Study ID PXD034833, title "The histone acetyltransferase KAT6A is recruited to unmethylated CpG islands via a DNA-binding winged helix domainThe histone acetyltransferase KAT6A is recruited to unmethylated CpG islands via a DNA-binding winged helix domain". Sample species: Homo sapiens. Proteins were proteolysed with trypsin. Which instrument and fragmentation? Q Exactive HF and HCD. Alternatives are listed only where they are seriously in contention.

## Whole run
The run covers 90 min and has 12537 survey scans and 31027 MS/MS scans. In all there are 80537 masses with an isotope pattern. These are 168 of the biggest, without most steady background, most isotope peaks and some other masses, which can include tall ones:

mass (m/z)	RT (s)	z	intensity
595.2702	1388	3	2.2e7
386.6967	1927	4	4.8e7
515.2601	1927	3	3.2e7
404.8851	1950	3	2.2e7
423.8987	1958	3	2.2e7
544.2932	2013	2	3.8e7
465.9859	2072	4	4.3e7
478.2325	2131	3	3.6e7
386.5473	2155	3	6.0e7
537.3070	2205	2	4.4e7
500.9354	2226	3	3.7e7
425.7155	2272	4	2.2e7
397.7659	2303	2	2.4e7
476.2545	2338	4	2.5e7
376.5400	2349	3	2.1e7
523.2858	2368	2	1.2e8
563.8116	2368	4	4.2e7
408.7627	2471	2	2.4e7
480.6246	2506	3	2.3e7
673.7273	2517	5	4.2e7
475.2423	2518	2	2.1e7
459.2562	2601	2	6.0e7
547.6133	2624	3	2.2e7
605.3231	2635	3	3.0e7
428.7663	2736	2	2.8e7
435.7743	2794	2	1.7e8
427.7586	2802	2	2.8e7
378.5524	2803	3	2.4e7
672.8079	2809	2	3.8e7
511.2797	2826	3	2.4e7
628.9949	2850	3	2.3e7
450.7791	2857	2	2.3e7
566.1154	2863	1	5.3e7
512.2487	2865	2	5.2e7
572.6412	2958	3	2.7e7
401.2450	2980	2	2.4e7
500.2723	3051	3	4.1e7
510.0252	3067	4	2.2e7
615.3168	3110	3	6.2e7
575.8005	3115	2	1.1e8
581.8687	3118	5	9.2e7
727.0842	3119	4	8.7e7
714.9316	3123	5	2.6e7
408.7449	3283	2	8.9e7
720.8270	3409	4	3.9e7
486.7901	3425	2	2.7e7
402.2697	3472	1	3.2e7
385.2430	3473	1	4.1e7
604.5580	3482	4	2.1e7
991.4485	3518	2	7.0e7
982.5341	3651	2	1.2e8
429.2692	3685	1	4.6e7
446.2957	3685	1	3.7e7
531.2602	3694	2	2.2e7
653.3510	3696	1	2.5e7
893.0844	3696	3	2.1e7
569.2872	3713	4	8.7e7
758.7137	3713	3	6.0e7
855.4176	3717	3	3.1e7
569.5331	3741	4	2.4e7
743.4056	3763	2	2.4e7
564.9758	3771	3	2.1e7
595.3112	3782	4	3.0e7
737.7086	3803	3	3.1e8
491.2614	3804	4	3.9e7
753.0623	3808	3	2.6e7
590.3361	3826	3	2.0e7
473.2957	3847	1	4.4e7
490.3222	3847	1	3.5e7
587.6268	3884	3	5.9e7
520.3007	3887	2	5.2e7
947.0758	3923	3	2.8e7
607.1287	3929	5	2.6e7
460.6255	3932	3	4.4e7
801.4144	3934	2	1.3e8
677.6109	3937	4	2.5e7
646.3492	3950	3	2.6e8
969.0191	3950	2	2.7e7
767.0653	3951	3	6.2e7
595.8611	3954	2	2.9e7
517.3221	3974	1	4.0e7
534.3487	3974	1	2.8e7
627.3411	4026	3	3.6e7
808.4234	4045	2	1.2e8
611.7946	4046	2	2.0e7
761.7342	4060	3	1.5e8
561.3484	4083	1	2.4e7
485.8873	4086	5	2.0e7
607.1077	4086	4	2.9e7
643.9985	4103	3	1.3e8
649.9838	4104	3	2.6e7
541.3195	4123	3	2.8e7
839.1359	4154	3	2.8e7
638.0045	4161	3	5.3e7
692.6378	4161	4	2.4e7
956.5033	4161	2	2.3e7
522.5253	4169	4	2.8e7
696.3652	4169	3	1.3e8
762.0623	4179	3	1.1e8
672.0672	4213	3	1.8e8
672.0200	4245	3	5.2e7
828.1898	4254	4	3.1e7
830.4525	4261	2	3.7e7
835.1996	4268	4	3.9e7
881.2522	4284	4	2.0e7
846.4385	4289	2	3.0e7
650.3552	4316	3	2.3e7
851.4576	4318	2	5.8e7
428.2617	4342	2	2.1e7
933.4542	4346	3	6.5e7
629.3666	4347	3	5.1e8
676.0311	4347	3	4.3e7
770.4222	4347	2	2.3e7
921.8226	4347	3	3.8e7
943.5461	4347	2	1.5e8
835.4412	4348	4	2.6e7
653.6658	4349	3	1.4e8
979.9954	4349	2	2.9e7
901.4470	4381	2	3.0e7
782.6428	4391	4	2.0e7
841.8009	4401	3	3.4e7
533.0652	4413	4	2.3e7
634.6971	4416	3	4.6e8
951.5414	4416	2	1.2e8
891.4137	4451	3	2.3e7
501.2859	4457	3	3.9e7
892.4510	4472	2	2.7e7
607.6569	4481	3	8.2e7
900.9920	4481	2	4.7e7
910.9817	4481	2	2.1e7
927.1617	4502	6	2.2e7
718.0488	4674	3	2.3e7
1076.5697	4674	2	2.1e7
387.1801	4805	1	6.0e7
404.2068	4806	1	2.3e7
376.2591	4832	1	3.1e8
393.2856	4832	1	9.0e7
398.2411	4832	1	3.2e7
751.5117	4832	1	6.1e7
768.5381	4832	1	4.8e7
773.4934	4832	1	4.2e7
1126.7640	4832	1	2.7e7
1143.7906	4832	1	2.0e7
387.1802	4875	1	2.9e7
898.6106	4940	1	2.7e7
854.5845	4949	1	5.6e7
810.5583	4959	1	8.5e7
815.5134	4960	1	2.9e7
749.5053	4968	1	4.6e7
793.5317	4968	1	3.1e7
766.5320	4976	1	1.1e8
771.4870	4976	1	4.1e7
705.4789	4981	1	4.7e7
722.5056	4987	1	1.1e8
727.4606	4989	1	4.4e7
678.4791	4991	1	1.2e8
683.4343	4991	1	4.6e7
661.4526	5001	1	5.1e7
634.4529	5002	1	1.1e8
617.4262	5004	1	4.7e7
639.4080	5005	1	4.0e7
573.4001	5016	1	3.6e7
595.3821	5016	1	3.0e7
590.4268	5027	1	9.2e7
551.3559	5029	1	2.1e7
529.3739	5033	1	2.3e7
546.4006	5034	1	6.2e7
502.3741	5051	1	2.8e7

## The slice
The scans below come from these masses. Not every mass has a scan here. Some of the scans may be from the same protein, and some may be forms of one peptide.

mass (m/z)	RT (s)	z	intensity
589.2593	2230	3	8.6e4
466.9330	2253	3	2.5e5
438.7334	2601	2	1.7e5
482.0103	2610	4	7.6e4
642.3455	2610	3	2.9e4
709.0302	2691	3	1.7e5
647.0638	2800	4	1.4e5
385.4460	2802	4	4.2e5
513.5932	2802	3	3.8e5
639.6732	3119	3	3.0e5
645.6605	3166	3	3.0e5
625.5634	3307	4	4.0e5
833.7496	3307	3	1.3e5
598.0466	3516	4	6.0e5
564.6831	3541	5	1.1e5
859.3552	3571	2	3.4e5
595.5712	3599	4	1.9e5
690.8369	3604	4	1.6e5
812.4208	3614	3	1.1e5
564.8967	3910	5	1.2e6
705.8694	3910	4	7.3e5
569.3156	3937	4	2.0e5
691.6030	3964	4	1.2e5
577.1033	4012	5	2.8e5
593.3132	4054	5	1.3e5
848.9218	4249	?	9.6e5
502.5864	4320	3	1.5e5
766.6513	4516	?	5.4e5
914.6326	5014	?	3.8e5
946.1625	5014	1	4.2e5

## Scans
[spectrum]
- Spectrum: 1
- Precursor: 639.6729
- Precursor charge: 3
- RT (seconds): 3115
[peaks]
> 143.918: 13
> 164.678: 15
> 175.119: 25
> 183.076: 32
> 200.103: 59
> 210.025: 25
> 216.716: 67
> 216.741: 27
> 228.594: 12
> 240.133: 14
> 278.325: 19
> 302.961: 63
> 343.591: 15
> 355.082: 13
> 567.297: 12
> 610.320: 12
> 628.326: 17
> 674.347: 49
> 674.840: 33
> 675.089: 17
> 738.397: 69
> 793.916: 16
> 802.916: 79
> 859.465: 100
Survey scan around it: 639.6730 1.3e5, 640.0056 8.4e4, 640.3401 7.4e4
Fragment matches: y1 +R = 175.12, y11 2+ = 674.35, y12 2+ +K = 738.40, y13 2+ +E = 802.92, y14 2+ +L = 859.47, b2 +AQ = 200.10, y13-H2O 2+ = 793.92, b2-NH3 = 183.08
Possible peptides:
1. AQLEKTIETLRENSER 90%

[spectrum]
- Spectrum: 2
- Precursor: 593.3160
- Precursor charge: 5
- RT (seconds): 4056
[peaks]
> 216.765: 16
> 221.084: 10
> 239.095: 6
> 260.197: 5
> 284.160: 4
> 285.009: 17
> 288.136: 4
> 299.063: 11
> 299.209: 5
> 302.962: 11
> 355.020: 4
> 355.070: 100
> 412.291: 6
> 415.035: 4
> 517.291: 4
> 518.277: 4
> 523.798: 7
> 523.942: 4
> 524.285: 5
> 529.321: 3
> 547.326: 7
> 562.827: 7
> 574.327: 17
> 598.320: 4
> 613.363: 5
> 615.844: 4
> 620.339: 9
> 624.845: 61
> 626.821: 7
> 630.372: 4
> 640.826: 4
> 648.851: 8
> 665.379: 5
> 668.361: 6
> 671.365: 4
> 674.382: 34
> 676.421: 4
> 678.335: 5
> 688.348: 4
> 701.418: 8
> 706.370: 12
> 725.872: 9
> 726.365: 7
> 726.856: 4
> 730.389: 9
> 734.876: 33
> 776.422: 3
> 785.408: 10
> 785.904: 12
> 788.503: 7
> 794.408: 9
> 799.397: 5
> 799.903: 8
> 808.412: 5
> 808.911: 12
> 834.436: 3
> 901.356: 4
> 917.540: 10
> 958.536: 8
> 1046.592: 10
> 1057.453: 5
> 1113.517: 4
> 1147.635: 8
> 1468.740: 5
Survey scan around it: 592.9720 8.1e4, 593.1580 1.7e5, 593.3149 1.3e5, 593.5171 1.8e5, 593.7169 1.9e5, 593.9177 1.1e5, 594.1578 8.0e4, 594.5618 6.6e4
Fragment matches: y2 +IK = 260.20, y4 +TW = 547.33, y6 +LK = 788.50, y7 +E = 917.54, y8 +E = 1046.59, y8 2+ = 523.80, y9 +T = 1147.64, y9 2+ = 574.33, y10 2+ +T = 624.85, y11 2+ +V = 674.38, y13 2+ +GF = 776.42, b3 +LGK = 299.21, b4 +I = 412.29, b10 2+ = 562.83, b11 2+ +D = 620.34, b12 2+ +G = 648.85, b13 2+ +D = 706.37, b14 +G = 1468.74, b14 2+ = 734.88, b15 2+ +F = 808.41, y4-H2O = 529.32, y10-H2O 2+ = 615.84, y11-H2O 2+ = 665.38, b14-H2O 2+ = 725.87, b14-NH3 2+ = 726.37, b15-H2O 2+ = 799.40, b15-NH3 2+ = 799.90, int. TW = 288.14
Possible peptides:
1. LGKIVDRIDNDGDGFVTTEELKTWIK 99%

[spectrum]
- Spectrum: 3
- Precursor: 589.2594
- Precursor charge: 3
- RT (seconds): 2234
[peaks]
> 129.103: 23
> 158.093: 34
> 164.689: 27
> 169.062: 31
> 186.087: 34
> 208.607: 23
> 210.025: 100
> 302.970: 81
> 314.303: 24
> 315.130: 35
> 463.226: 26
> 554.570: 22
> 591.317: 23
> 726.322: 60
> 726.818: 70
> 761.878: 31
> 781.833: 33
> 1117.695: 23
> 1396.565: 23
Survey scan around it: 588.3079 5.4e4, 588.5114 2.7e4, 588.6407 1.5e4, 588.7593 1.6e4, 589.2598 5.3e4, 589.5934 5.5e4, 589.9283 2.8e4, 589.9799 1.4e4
Fragment matches: y4 = 463.23, y5 +K = 591.32, y12 2+ = 726.32, b2 +NA = 186.09, b3 +E = 315.13, y13-H2O 2+ = 781.83, b2-NH3 = 169.06, a2 = 158.09, y12 2+ isotope = 726.82
Possible peptides:
1. NAEPDEQDFEKSNSR 90%

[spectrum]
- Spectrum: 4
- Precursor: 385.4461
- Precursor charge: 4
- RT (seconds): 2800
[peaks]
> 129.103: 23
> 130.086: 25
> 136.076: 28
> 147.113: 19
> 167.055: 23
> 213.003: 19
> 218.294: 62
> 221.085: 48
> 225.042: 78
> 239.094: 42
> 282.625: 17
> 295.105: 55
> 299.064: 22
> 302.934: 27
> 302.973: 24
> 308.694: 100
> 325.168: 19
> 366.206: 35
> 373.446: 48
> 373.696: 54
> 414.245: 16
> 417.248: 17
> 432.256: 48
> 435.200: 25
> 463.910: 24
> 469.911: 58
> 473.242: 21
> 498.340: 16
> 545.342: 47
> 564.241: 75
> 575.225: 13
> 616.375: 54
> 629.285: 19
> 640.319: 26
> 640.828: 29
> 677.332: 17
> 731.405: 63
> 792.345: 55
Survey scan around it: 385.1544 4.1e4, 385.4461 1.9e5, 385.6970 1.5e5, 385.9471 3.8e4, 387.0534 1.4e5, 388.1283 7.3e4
Fragment matches: y1 +K = 147.11, y3 +RE = 432.26, y4 +L = 545.34, y5 +A = 616.38, y5 2+ = 308.69, y6 +D = 731.41, y6 2+ = 366.21, y11 3+ = 469.91, y1-H2O = 129.10, y1-NH3 = 130.09, y3-H2O = 414.25, int. YRD = 435.20, int. YRDE = 564.24, Y immonium = 136.08
Possible peptides:
1. MYRDELDALREK 99%

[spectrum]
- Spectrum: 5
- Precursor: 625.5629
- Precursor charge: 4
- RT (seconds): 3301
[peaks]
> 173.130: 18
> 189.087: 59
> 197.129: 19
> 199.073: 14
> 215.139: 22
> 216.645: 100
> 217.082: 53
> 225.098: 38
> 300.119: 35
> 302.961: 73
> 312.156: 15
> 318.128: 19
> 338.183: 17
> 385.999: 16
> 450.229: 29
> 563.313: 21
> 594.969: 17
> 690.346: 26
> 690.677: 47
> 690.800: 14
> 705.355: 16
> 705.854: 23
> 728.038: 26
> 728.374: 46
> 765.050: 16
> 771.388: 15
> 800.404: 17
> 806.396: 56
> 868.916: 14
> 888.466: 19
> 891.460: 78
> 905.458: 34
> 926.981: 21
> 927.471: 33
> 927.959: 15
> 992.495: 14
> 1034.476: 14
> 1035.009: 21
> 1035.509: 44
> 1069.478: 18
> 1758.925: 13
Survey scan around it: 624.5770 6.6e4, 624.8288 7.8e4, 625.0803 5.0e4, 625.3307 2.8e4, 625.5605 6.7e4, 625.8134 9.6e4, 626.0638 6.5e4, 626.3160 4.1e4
Fragment matches: y4 = 450.23, y5 +L = 563.31, y7 +NE = 806.40, y8 +V = 905.46, y16 2+ = 891.46, y17 2+ +A = 926.98, y19 2+ +SE = 1035.01, y19 3+ = 690.35, y20 3+ +L = 728.04, b2 +TS = 189.09, b3 +E = 318.13, y13-H2O 2+ = 705.85, b3-H2O = 300.12, y19 3+ isotope = 690.68, y20 3+ isotope = 728.37, y19 2+ isotope = 1035.51
Possible peptides:
1. TSELSEAPQKSLGHEVNELTSSR 90%

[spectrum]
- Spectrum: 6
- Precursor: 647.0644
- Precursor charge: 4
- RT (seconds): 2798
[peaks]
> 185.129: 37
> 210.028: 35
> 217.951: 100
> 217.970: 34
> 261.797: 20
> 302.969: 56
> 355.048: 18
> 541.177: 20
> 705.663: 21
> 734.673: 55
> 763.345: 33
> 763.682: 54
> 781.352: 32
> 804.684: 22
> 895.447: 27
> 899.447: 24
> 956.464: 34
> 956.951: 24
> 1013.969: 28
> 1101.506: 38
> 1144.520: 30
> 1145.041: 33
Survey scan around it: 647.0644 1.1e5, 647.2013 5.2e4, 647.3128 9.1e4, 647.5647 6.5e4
Fragment matches: y7 = 781.35, y17 2+ = 956.46, y18 2+ +D = 1013.97, y21 2+ +SSS = 1144.52, y21 3+ = 763.35, b2 +AI = 185.13, y21 3+ isotope = 763.68
Possible peptides:
1. AIISSSDDSSDEDKLKIADEGHPR 60%

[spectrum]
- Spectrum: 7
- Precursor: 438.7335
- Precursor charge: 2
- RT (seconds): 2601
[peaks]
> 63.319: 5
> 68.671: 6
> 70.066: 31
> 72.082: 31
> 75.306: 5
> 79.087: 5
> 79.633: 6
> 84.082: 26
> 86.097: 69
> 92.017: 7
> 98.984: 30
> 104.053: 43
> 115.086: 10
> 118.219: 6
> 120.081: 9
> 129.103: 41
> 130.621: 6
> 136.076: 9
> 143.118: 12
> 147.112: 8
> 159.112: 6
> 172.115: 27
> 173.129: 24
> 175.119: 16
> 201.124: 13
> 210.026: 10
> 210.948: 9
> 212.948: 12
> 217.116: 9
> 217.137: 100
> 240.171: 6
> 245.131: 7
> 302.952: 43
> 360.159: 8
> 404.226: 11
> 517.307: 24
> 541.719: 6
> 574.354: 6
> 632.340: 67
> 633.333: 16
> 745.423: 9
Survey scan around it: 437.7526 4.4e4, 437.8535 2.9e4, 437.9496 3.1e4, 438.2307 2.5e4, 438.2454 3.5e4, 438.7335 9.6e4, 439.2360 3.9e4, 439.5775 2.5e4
Fragment matches: y1 +R = 175.12, y3 +QT = 404.23, y4 +I = 517.31, y5 +D = 632.34, y6 +I = 745.42, b2 +MI = 245.13, b3 +D = 360.16, a2 = 217.14, L/I immonium = 86.10, M immonium = 104.05
Possible peptides:
1. MIDIQTR 99%

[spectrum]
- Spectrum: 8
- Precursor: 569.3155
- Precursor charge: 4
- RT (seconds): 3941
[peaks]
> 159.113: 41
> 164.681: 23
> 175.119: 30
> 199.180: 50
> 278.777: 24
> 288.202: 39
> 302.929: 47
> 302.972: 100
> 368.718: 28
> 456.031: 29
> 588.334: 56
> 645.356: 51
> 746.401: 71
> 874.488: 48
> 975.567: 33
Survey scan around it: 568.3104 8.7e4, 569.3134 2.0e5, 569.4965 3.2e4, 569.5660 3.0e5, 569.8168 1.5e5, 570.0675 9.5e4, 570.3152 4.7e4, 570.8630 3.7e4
Fragment matches: y1 +R = 175.12, y2 +L = 288.20, y5 +VEE = 645.36, y6 +T = 746.40, y7 +K = 874.49, y10 2+ +SLT = 588.33, a2 = 199.18
Possible peptides:
1. LLKLEMENQSLTKTVEELR 90%

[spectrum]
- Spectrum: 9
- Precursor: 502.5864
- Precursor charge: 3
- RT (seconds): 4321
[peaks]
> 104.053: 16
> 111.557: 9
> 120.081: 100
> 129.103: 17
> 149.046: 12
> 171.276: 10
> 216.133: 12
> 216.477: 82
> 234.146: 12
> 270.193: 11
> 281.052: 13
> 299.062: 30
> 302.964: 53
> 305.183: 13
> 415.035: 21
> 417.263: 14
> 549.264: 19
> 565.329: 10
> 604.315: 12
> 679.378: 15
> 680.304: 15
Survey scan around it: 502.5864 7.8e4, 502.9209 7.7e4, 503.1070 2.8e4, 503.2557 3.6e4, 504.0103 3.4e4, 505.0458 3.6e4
Fragment matches: y2 +SK = 234.15, y3 +A = 305.18, y5 +FL = 565.33, y6 +N = 679.38, b2 +KS = 216.13, b5 +AFD = 549.26, b6 +M = 680.30, y1-H2O = 129.10, M immonium = 104.05, F immonium = 120.08
Possible peptides:
1. KSAFDMFNFLASK 99%

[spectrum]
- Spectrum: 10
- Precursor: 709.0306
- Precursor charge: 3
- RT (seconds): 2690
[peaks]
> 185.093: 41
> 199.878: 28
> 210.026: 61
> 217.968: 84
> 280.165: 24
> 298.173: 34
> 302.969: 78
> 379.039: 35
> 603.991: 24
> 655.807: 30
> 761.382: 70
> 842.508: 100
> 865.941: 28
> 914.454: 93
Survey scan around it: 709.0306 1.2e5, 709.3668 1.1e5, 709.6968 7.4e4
Fragment matches: y7 = 761.38, y16 2+ = 865.94, y17 2+ +P = 914.45, b2 +SP = 185.09, b3 +L = 298.17, b3-H2O = 280.17
Possible peptides:
1. SPLPGPSEEKTLQPSSQNTK 60%

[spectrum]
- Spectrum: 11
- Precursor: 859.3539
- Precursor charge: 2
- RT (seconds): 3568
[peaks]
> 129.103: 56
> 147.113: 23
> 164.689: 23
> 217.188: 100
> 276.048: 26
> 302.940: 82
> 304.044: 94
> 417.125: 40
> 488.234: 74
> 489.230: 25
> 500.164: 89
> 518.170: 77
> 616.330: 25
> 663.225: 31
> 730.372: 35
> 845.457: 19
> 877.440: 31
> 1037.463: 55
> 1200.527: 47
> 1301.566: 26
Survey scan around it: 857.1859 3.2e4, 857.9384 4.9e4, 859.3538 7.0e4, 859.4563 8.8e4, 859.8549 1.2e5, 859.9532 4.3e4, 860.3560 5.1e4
Fragment matches: no ion series assigned
Possible peptides: none found

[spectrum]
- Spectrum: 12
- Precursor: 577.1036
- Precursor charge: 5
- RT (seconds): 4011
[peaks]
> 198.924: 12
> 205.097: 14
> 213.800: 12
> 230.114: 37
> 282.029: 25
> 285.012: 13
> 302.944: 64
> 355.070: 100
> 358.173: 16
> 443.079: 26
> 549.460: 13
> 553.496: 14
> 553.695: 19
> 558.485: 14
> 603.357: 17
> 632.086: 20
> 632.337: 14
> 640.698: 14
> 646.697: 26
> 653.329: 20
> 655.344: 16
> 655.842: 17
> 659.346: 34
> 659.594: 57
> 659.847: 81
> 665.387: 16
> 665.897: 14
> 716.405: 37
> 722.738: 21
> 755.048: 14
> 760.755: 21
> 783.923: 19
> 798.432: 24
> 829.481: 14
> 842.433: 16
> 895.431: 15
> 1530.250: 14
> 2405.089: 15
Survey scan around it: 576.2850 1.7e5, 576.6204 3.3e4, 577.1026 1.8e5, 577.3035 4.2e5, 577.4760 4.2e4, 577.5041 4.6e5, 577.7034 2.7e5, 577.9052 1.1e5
Fragment matches: y6 = 716.41, y7 +I = 829.48, y15 3+ = 603.36, y20 3+ = 798.43, b2 +TQ = 230.11, b3 +Q = 358.17
Possible peptides:
1. TQQMNNDLEKLTHELEKIGLNKER 90%

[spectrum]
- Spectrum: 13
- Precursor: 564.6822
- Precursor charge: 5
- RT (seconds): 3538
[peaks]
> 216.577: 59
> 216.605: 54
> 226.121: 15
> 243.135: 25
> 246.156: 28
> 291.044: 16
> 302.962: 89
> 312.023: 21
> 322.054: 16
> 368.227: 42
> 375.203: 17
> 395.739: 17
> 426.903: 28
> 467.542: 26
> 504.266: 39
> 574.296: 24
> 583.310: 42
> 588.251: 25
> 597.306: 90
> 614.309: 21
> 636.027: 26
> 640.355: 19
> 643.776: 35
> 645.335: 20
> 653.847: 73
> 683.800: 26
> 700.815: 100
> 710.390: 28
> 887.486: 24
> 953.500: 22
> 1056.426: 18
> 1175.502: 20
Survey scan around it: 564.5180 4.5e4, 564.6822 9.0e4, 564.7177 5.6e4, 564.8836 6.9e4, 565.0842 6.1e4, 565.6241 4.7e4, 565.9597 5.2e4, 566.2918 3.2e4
Fragment matches: y2 +AR = 246.16, y3 +E = 375.20, y5 +QA = 574.30, y6 +A = 645.34, y10 = 1175.50, y10 2+ = 588.25, y12 2+ +PQ = 700.82, y12 3+ = 467.54, b8 2+ = 504.27, b9 2+ +W = 597.31, b10 2+ +I = 653.85, b11 2+ +L = 710.39, y11-NH3 2+ = 643.78, int. EI = 243.14
Possible peptides:
1. LDKDEIRHWILPQDYDHAQAEAR 90%

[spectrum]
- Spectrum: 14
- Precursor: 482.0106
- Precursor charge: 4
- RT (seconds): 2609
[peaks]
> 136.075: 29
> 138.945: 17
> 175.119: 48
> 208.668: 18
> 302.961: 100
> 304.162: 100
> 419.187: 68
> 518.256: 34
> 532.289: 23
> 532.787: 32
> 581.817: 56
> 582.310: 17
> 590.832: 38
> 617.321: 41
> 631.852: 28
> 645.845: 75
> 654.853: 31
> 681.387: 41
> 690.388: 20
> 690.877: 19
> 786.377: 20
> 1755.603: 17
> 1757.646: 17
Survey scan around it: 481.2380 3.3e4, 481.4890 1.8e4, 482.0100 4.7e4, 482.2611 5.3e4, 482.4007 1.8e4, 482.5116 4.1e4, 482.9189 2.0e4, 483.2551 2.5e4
Fragment matches: y1 +R = 175.12, y2 +E = 304.16, y3 +D = 419.19, y4 +V = 518.26, y5 +V = 617.32, b10 2+ = 590.83, b11 2+ +Q = 654.85, b9-H2O 2+ = 532.29, b10-H2O 2+ = 581.82, b10-NH3 2+ = 582.31, b11-H2O 2+ = 645.85
Possible peptides:
1. ELDSQRRPVVQVVDER 90%

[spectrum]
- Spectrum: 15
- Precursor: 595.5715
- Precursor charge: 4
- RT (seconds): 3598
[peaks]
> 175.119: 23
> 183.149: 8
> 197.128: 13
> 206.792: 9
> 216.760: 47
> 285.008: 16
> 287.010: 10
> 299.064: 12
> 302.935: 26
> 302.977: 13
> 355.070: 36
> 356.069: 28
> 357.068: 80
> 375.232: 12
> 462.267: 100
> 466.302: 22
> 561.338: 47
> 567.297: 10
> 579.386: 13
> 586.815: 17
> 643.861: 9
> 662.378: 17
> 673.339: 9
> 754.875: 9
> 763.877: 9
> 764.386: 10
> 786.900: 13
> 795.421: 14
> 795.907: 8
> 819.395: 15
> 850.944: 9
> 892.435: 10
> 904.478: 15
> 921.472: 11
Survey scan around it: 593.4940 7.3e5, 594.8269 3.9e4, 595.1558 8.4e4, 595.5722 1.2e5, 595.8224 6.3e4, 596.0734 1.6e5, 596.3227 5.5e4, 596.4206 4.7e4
Fragment matches: y1 +R = 175.12, y3 +SL = 375.23, y4 +S = 462.27, y5 +V = 561.34, y6 +T = 662.38, y8 +NQ = 904.48, y13 2+ = 763.88, y15 2+ +EQ = 892.44, b13 2+ = 795.42, y13-H2O 2+ = 754.88, y14-NH3 2+ = 819.40, b4-NH3 = 466.30, b5-NH3 = 579.39, b11-NH3 2+ = 673.34, b13-NH3 2+ = 786.90, b14-NH3 2+ = 850.94
Possible peptides:
1. QIKILEQENEHLNQTVSSLR 90%

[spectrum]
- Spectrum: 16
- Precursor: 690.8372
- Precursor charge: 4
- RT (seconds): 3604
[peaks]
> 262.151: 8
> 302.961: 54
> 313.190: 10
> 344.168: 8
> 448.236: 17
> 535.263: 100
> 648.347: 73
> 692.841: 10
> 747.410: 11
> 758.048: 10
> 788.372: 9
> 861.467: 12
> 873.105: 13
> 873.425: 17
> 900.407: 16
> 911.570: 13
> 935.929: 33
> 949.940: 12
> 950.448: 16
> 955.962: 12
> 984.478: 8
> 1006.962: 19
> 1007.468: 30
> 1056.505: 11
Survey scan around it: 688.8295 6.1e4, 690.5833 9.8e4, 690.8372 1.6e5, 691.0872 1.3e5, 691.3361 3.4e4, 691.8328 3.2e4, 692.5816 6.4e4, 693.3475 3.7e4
Fragment matches: no ion series assigned
Possible peptides: no peptide assigned

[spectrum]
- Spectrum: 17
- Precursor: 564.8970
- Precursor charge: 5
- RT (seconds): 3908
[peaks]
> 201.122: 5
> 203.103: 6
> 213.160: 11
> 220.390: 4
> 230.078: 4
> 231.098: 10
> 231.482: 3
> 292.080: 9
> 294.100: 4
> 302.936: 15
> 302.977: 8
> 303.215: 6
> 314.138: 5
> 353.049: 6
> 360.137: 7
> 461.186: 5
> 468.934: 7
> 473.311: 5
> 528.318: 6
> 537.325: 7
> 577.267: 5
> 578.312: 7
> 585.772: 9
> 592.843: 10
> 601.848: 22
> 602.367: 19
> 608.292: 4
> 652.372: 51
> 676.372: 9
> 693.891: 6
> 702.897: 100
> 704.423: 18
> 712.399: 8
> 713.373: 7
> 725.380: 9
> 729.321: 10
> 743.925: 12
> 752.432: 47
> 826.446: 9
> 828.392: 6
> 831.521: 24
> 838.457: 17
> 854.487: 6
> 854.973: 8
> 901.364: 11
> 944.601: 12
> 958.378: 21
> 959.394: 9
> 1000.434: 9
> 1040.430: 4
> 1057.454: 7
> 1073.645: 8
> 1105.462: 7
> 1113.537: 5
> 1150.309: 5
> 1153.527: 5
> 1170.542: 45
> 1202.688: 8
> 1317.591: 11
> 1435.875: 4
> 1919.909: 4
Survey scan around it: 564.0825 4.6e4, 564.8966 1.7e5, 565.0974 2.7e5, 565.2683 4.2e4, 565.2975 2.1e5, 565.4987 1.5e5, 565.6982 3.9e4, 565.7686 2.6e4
Fragment matches: y2 +KR = 303.22, y6 = 831.52, y7 +L = 944.60, y8 +E = 1073.65, y8 2+ = 537.33, y9 +E = 1202.69, y9 2+ = 601.85, y10 2+ +T = 652.37, y11 2+ +T = 702.90, y11 3+ = 468.93, y12 2+ +V = 752.43, b2 +IV = 213.16, b6 = 712.40, b7 +N = 826.45, b11 = 1170.54, b11 2+ = 585.77, y8-H2O 2+ = 528.32, y9-H2O 2+ = 592.84, y11-H2O 2+ = 693.89, y12-NH3 2+ = 743.93, b11-NH3 2+ = 577.27, int. VT = 201.12, int. TT = 203.10, int. DN = 230.08, int. TE = 231.10, int. TEE = 360.14, int. TTEE = 461.19
Possible peptides:
1. IVDRIDNDGDGFVTTEELKTWIKR 99%

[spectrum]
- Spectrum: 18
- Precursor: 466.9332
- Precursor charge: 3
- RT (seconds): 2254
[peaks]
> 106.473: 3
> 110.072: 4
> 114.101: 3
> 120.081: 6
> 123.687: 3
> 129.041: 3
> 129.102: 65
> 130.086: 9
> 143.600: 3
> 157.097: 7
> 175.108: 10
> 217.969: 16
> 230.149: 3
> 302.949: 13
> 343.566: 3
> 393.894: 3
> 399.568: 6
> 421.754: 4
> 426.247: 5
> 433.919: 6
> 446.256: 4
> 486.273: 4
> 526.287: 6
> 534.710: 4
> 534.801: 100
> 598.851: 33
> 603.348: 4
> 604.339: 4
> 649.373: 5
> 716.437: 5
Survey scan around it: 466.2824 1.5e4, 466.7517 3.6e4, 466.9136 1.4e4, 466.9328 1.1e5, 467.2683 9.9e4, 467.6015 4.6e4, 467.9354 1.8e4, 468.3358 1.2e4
Fragment matches: y4 = 426.25, y7 2+ +FLR = 421.75, y8 2+ +E = 486.27, y9 2+ +P = 534.80, y10 2+ +K = 598.85, y10 3+ = 399.57, y11 2+ +T = 649.37, y9-NH3 2+ = 526.29, b3-H2O 2+ = 157.10, a2 = 175.11, int. TK = 230.15, F immonium = 120.08
Possible peptides:
1. TTKPEFLRPGPR 99%

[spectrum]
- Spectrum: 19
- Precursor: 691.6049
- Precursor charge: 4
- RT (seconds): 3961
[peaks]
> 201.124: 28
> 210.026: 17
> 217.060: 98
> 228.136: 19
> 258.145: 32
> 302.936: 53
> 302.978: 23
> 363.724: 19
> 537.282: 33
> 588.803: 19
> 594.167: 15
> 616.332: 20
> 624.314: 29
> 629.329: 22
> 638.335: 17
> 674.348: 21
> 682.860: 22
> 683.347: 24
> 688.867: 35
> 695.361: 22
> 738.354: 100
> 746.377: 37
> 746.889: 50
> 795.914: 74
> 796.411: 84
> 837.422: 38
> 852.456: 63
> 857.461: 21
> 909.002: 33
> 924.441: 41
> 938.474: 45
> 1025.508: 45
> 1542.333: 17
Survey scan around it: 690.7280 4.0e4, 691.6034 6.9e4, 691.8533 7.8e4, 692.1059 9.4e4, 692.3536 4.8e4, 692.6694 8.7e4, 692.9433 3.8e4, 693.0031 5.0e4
Fragment matches: y5 = 537.28, y6 +S = 624.31, y7 +N = 738.35, y8 +V = 837.42, y9 +T = 938.47, y10 +S = 1025.51, b8 = 857.46, b13 2+ = 682.86, b15 2+ +IN = 796.41, b12-H2O 2+ = 638.34, b13-NH3 2+ = 674.35
Possible peptides:
1. RKELGAMAFSTTAINFSTVNSSAGFR 90%

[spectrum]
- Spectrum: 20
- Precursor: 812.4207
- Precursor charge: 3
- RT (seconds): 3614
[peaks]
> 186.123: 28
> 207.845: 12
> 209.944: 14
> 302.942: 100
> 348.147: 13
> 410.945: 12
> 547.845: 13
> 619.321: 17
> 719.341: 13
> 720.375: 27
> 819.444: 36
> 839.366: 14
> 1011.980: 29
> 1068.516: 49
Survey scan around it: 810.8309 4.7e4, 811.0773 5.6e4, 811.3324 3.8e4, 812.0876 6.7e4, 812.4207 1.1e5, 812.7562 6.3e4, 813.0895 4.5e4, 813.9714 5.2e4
Fragment matches: y5 = 619.32, y6 +T = 720.38, y7 +V = 819.44, y18 2+ = 1011.98, y19 2+ +I = 1068.52, int. GK = 186.12
Possible peptides:
1. LGKIVDRIDNDGDGFVTTEELK selected as M+1 60%

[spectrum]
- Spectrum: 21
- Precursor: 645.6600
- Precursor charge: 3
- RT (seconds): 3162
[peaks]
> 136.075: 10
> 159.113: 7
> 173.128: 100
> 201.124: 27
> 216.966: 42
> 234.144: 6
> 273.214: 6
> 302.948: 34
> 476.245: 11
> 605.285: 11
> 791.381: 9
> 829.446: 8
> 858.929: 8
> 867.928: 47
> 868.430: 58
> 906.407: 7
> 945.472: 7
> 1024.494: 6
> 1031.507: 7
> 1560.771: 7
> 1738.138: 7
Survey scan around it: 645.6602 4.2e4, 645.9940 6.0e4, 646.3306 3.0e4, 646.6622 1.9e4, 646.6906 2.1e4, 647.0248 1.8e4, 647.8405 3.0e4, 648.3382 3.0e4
Fragment matches: y2 +SK = 234.14, y5 +GNA = 476.25, y6 +E = 605.29, y8 +SV = 791.38, y9 +D = 906.41, y16 2+ = 867.93, b2 +TV = 201.12, b7 = 829.45, y16-H2O 2+ = 858.93, a2 = 173.13, y16 2+ isotope = 868.43
Possible peptides:
1. TVEELRTTVDSVEGNASK 90%

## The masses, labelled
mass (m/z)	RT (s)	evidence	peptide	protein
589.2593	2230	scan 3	NAEPDEQDFEKSNSR	ELOA
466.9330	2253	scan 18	TTKPEFLRPGPR	CCDC88A
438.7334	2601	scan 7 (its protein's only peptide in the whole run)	MIDIQTR	BUD23 (rests on one peptide)
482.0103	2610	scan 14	ELDSQRRPVVQVVDER	KIF18B
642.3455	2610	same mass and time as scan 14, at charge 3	ELDSQRRPVVQVVDER	KIF18B
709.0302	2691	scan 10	SPLPGPSEEKTLQPSSQNTK (uncertain)	CHAF1B, if the peptide is right
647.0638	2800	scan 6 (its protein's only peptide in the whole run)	AIISSSDDSSDEDKLKIADEGHPR (uncertain)	CTR9, if the peptide is right (rests on one peptide)
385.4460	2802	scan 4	MYRDELDALREK	CCDC88A
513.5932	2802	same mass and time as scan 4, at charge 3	MYRDELDALREK	CCDC88A
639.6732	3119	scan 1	AQLEKTIETLRENSER	CCDC88A
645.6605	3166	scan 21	TVEELRTTVDSVEGNASK	CCDC88A
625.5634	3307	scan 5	TSELSEAPQKSLGHEVNELTSSR	CCDC88A
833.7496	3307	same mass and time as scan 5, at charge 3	TSELSEAPQKSLGHEVNELTSSR	CCDC88A
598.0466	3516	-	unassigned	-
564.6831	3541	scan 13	LDKDEIRHWILPQDYDHAQAEAR	RCN1
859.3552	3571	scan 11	unassigned	-
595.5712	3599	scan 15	QIKILEQENEHLNQTVSSLR	CCDC88A
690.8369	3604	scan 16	unassigned	-
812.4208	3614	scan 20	LGKIVDRIDNDGDGFVTTEELK selected as M+1 (uncertain)	RCN1, if the peptide is right
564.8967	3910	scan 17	IVDRIDNDGDGFVTTEELKTWIKR	RCN1
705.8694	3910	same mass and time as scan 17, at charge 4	IVDRIDNDGDGFVTTEELKTWIKR	RCN1
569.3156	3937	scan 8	LLKLEMENQSLTKTVEELR	CCDC88A
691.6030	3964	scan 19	RKELGAMAFSTTAINFSTVNSSAGFR	CCDC88A
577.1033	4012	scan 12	TQQMNNDLEKLTHELEKIGLNKER	CCDC88A
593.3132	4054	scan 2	LGKIVDRIDNDGDGFVTTEELKTWIK	RCN1
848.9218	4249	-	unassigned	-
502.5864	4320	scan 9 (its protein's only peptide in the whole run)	KSAFDMFNFLASK	KMT2A (rests on one peptide)
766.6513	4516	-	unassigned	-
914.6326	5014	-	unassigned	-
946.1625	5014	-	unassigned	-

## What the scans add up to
- Scans 1, 4, 5, 8, 12, 15, 18, 19 and 21: 9 peptides of Girdin (CCDC88A, Q3V6T2). These scans cover residues 307-318, 439-492, 536-571, 918-941, 1524-1549 and 1748-1759 of its 1871 residues.
- Scans 2, 13 and 17: 3 peptides of Reticulocalbin-1 (RCN1, Q15293). These scans cover residues 84-110 and 264-286 of its 331 residues. Scan 20 may belong here too.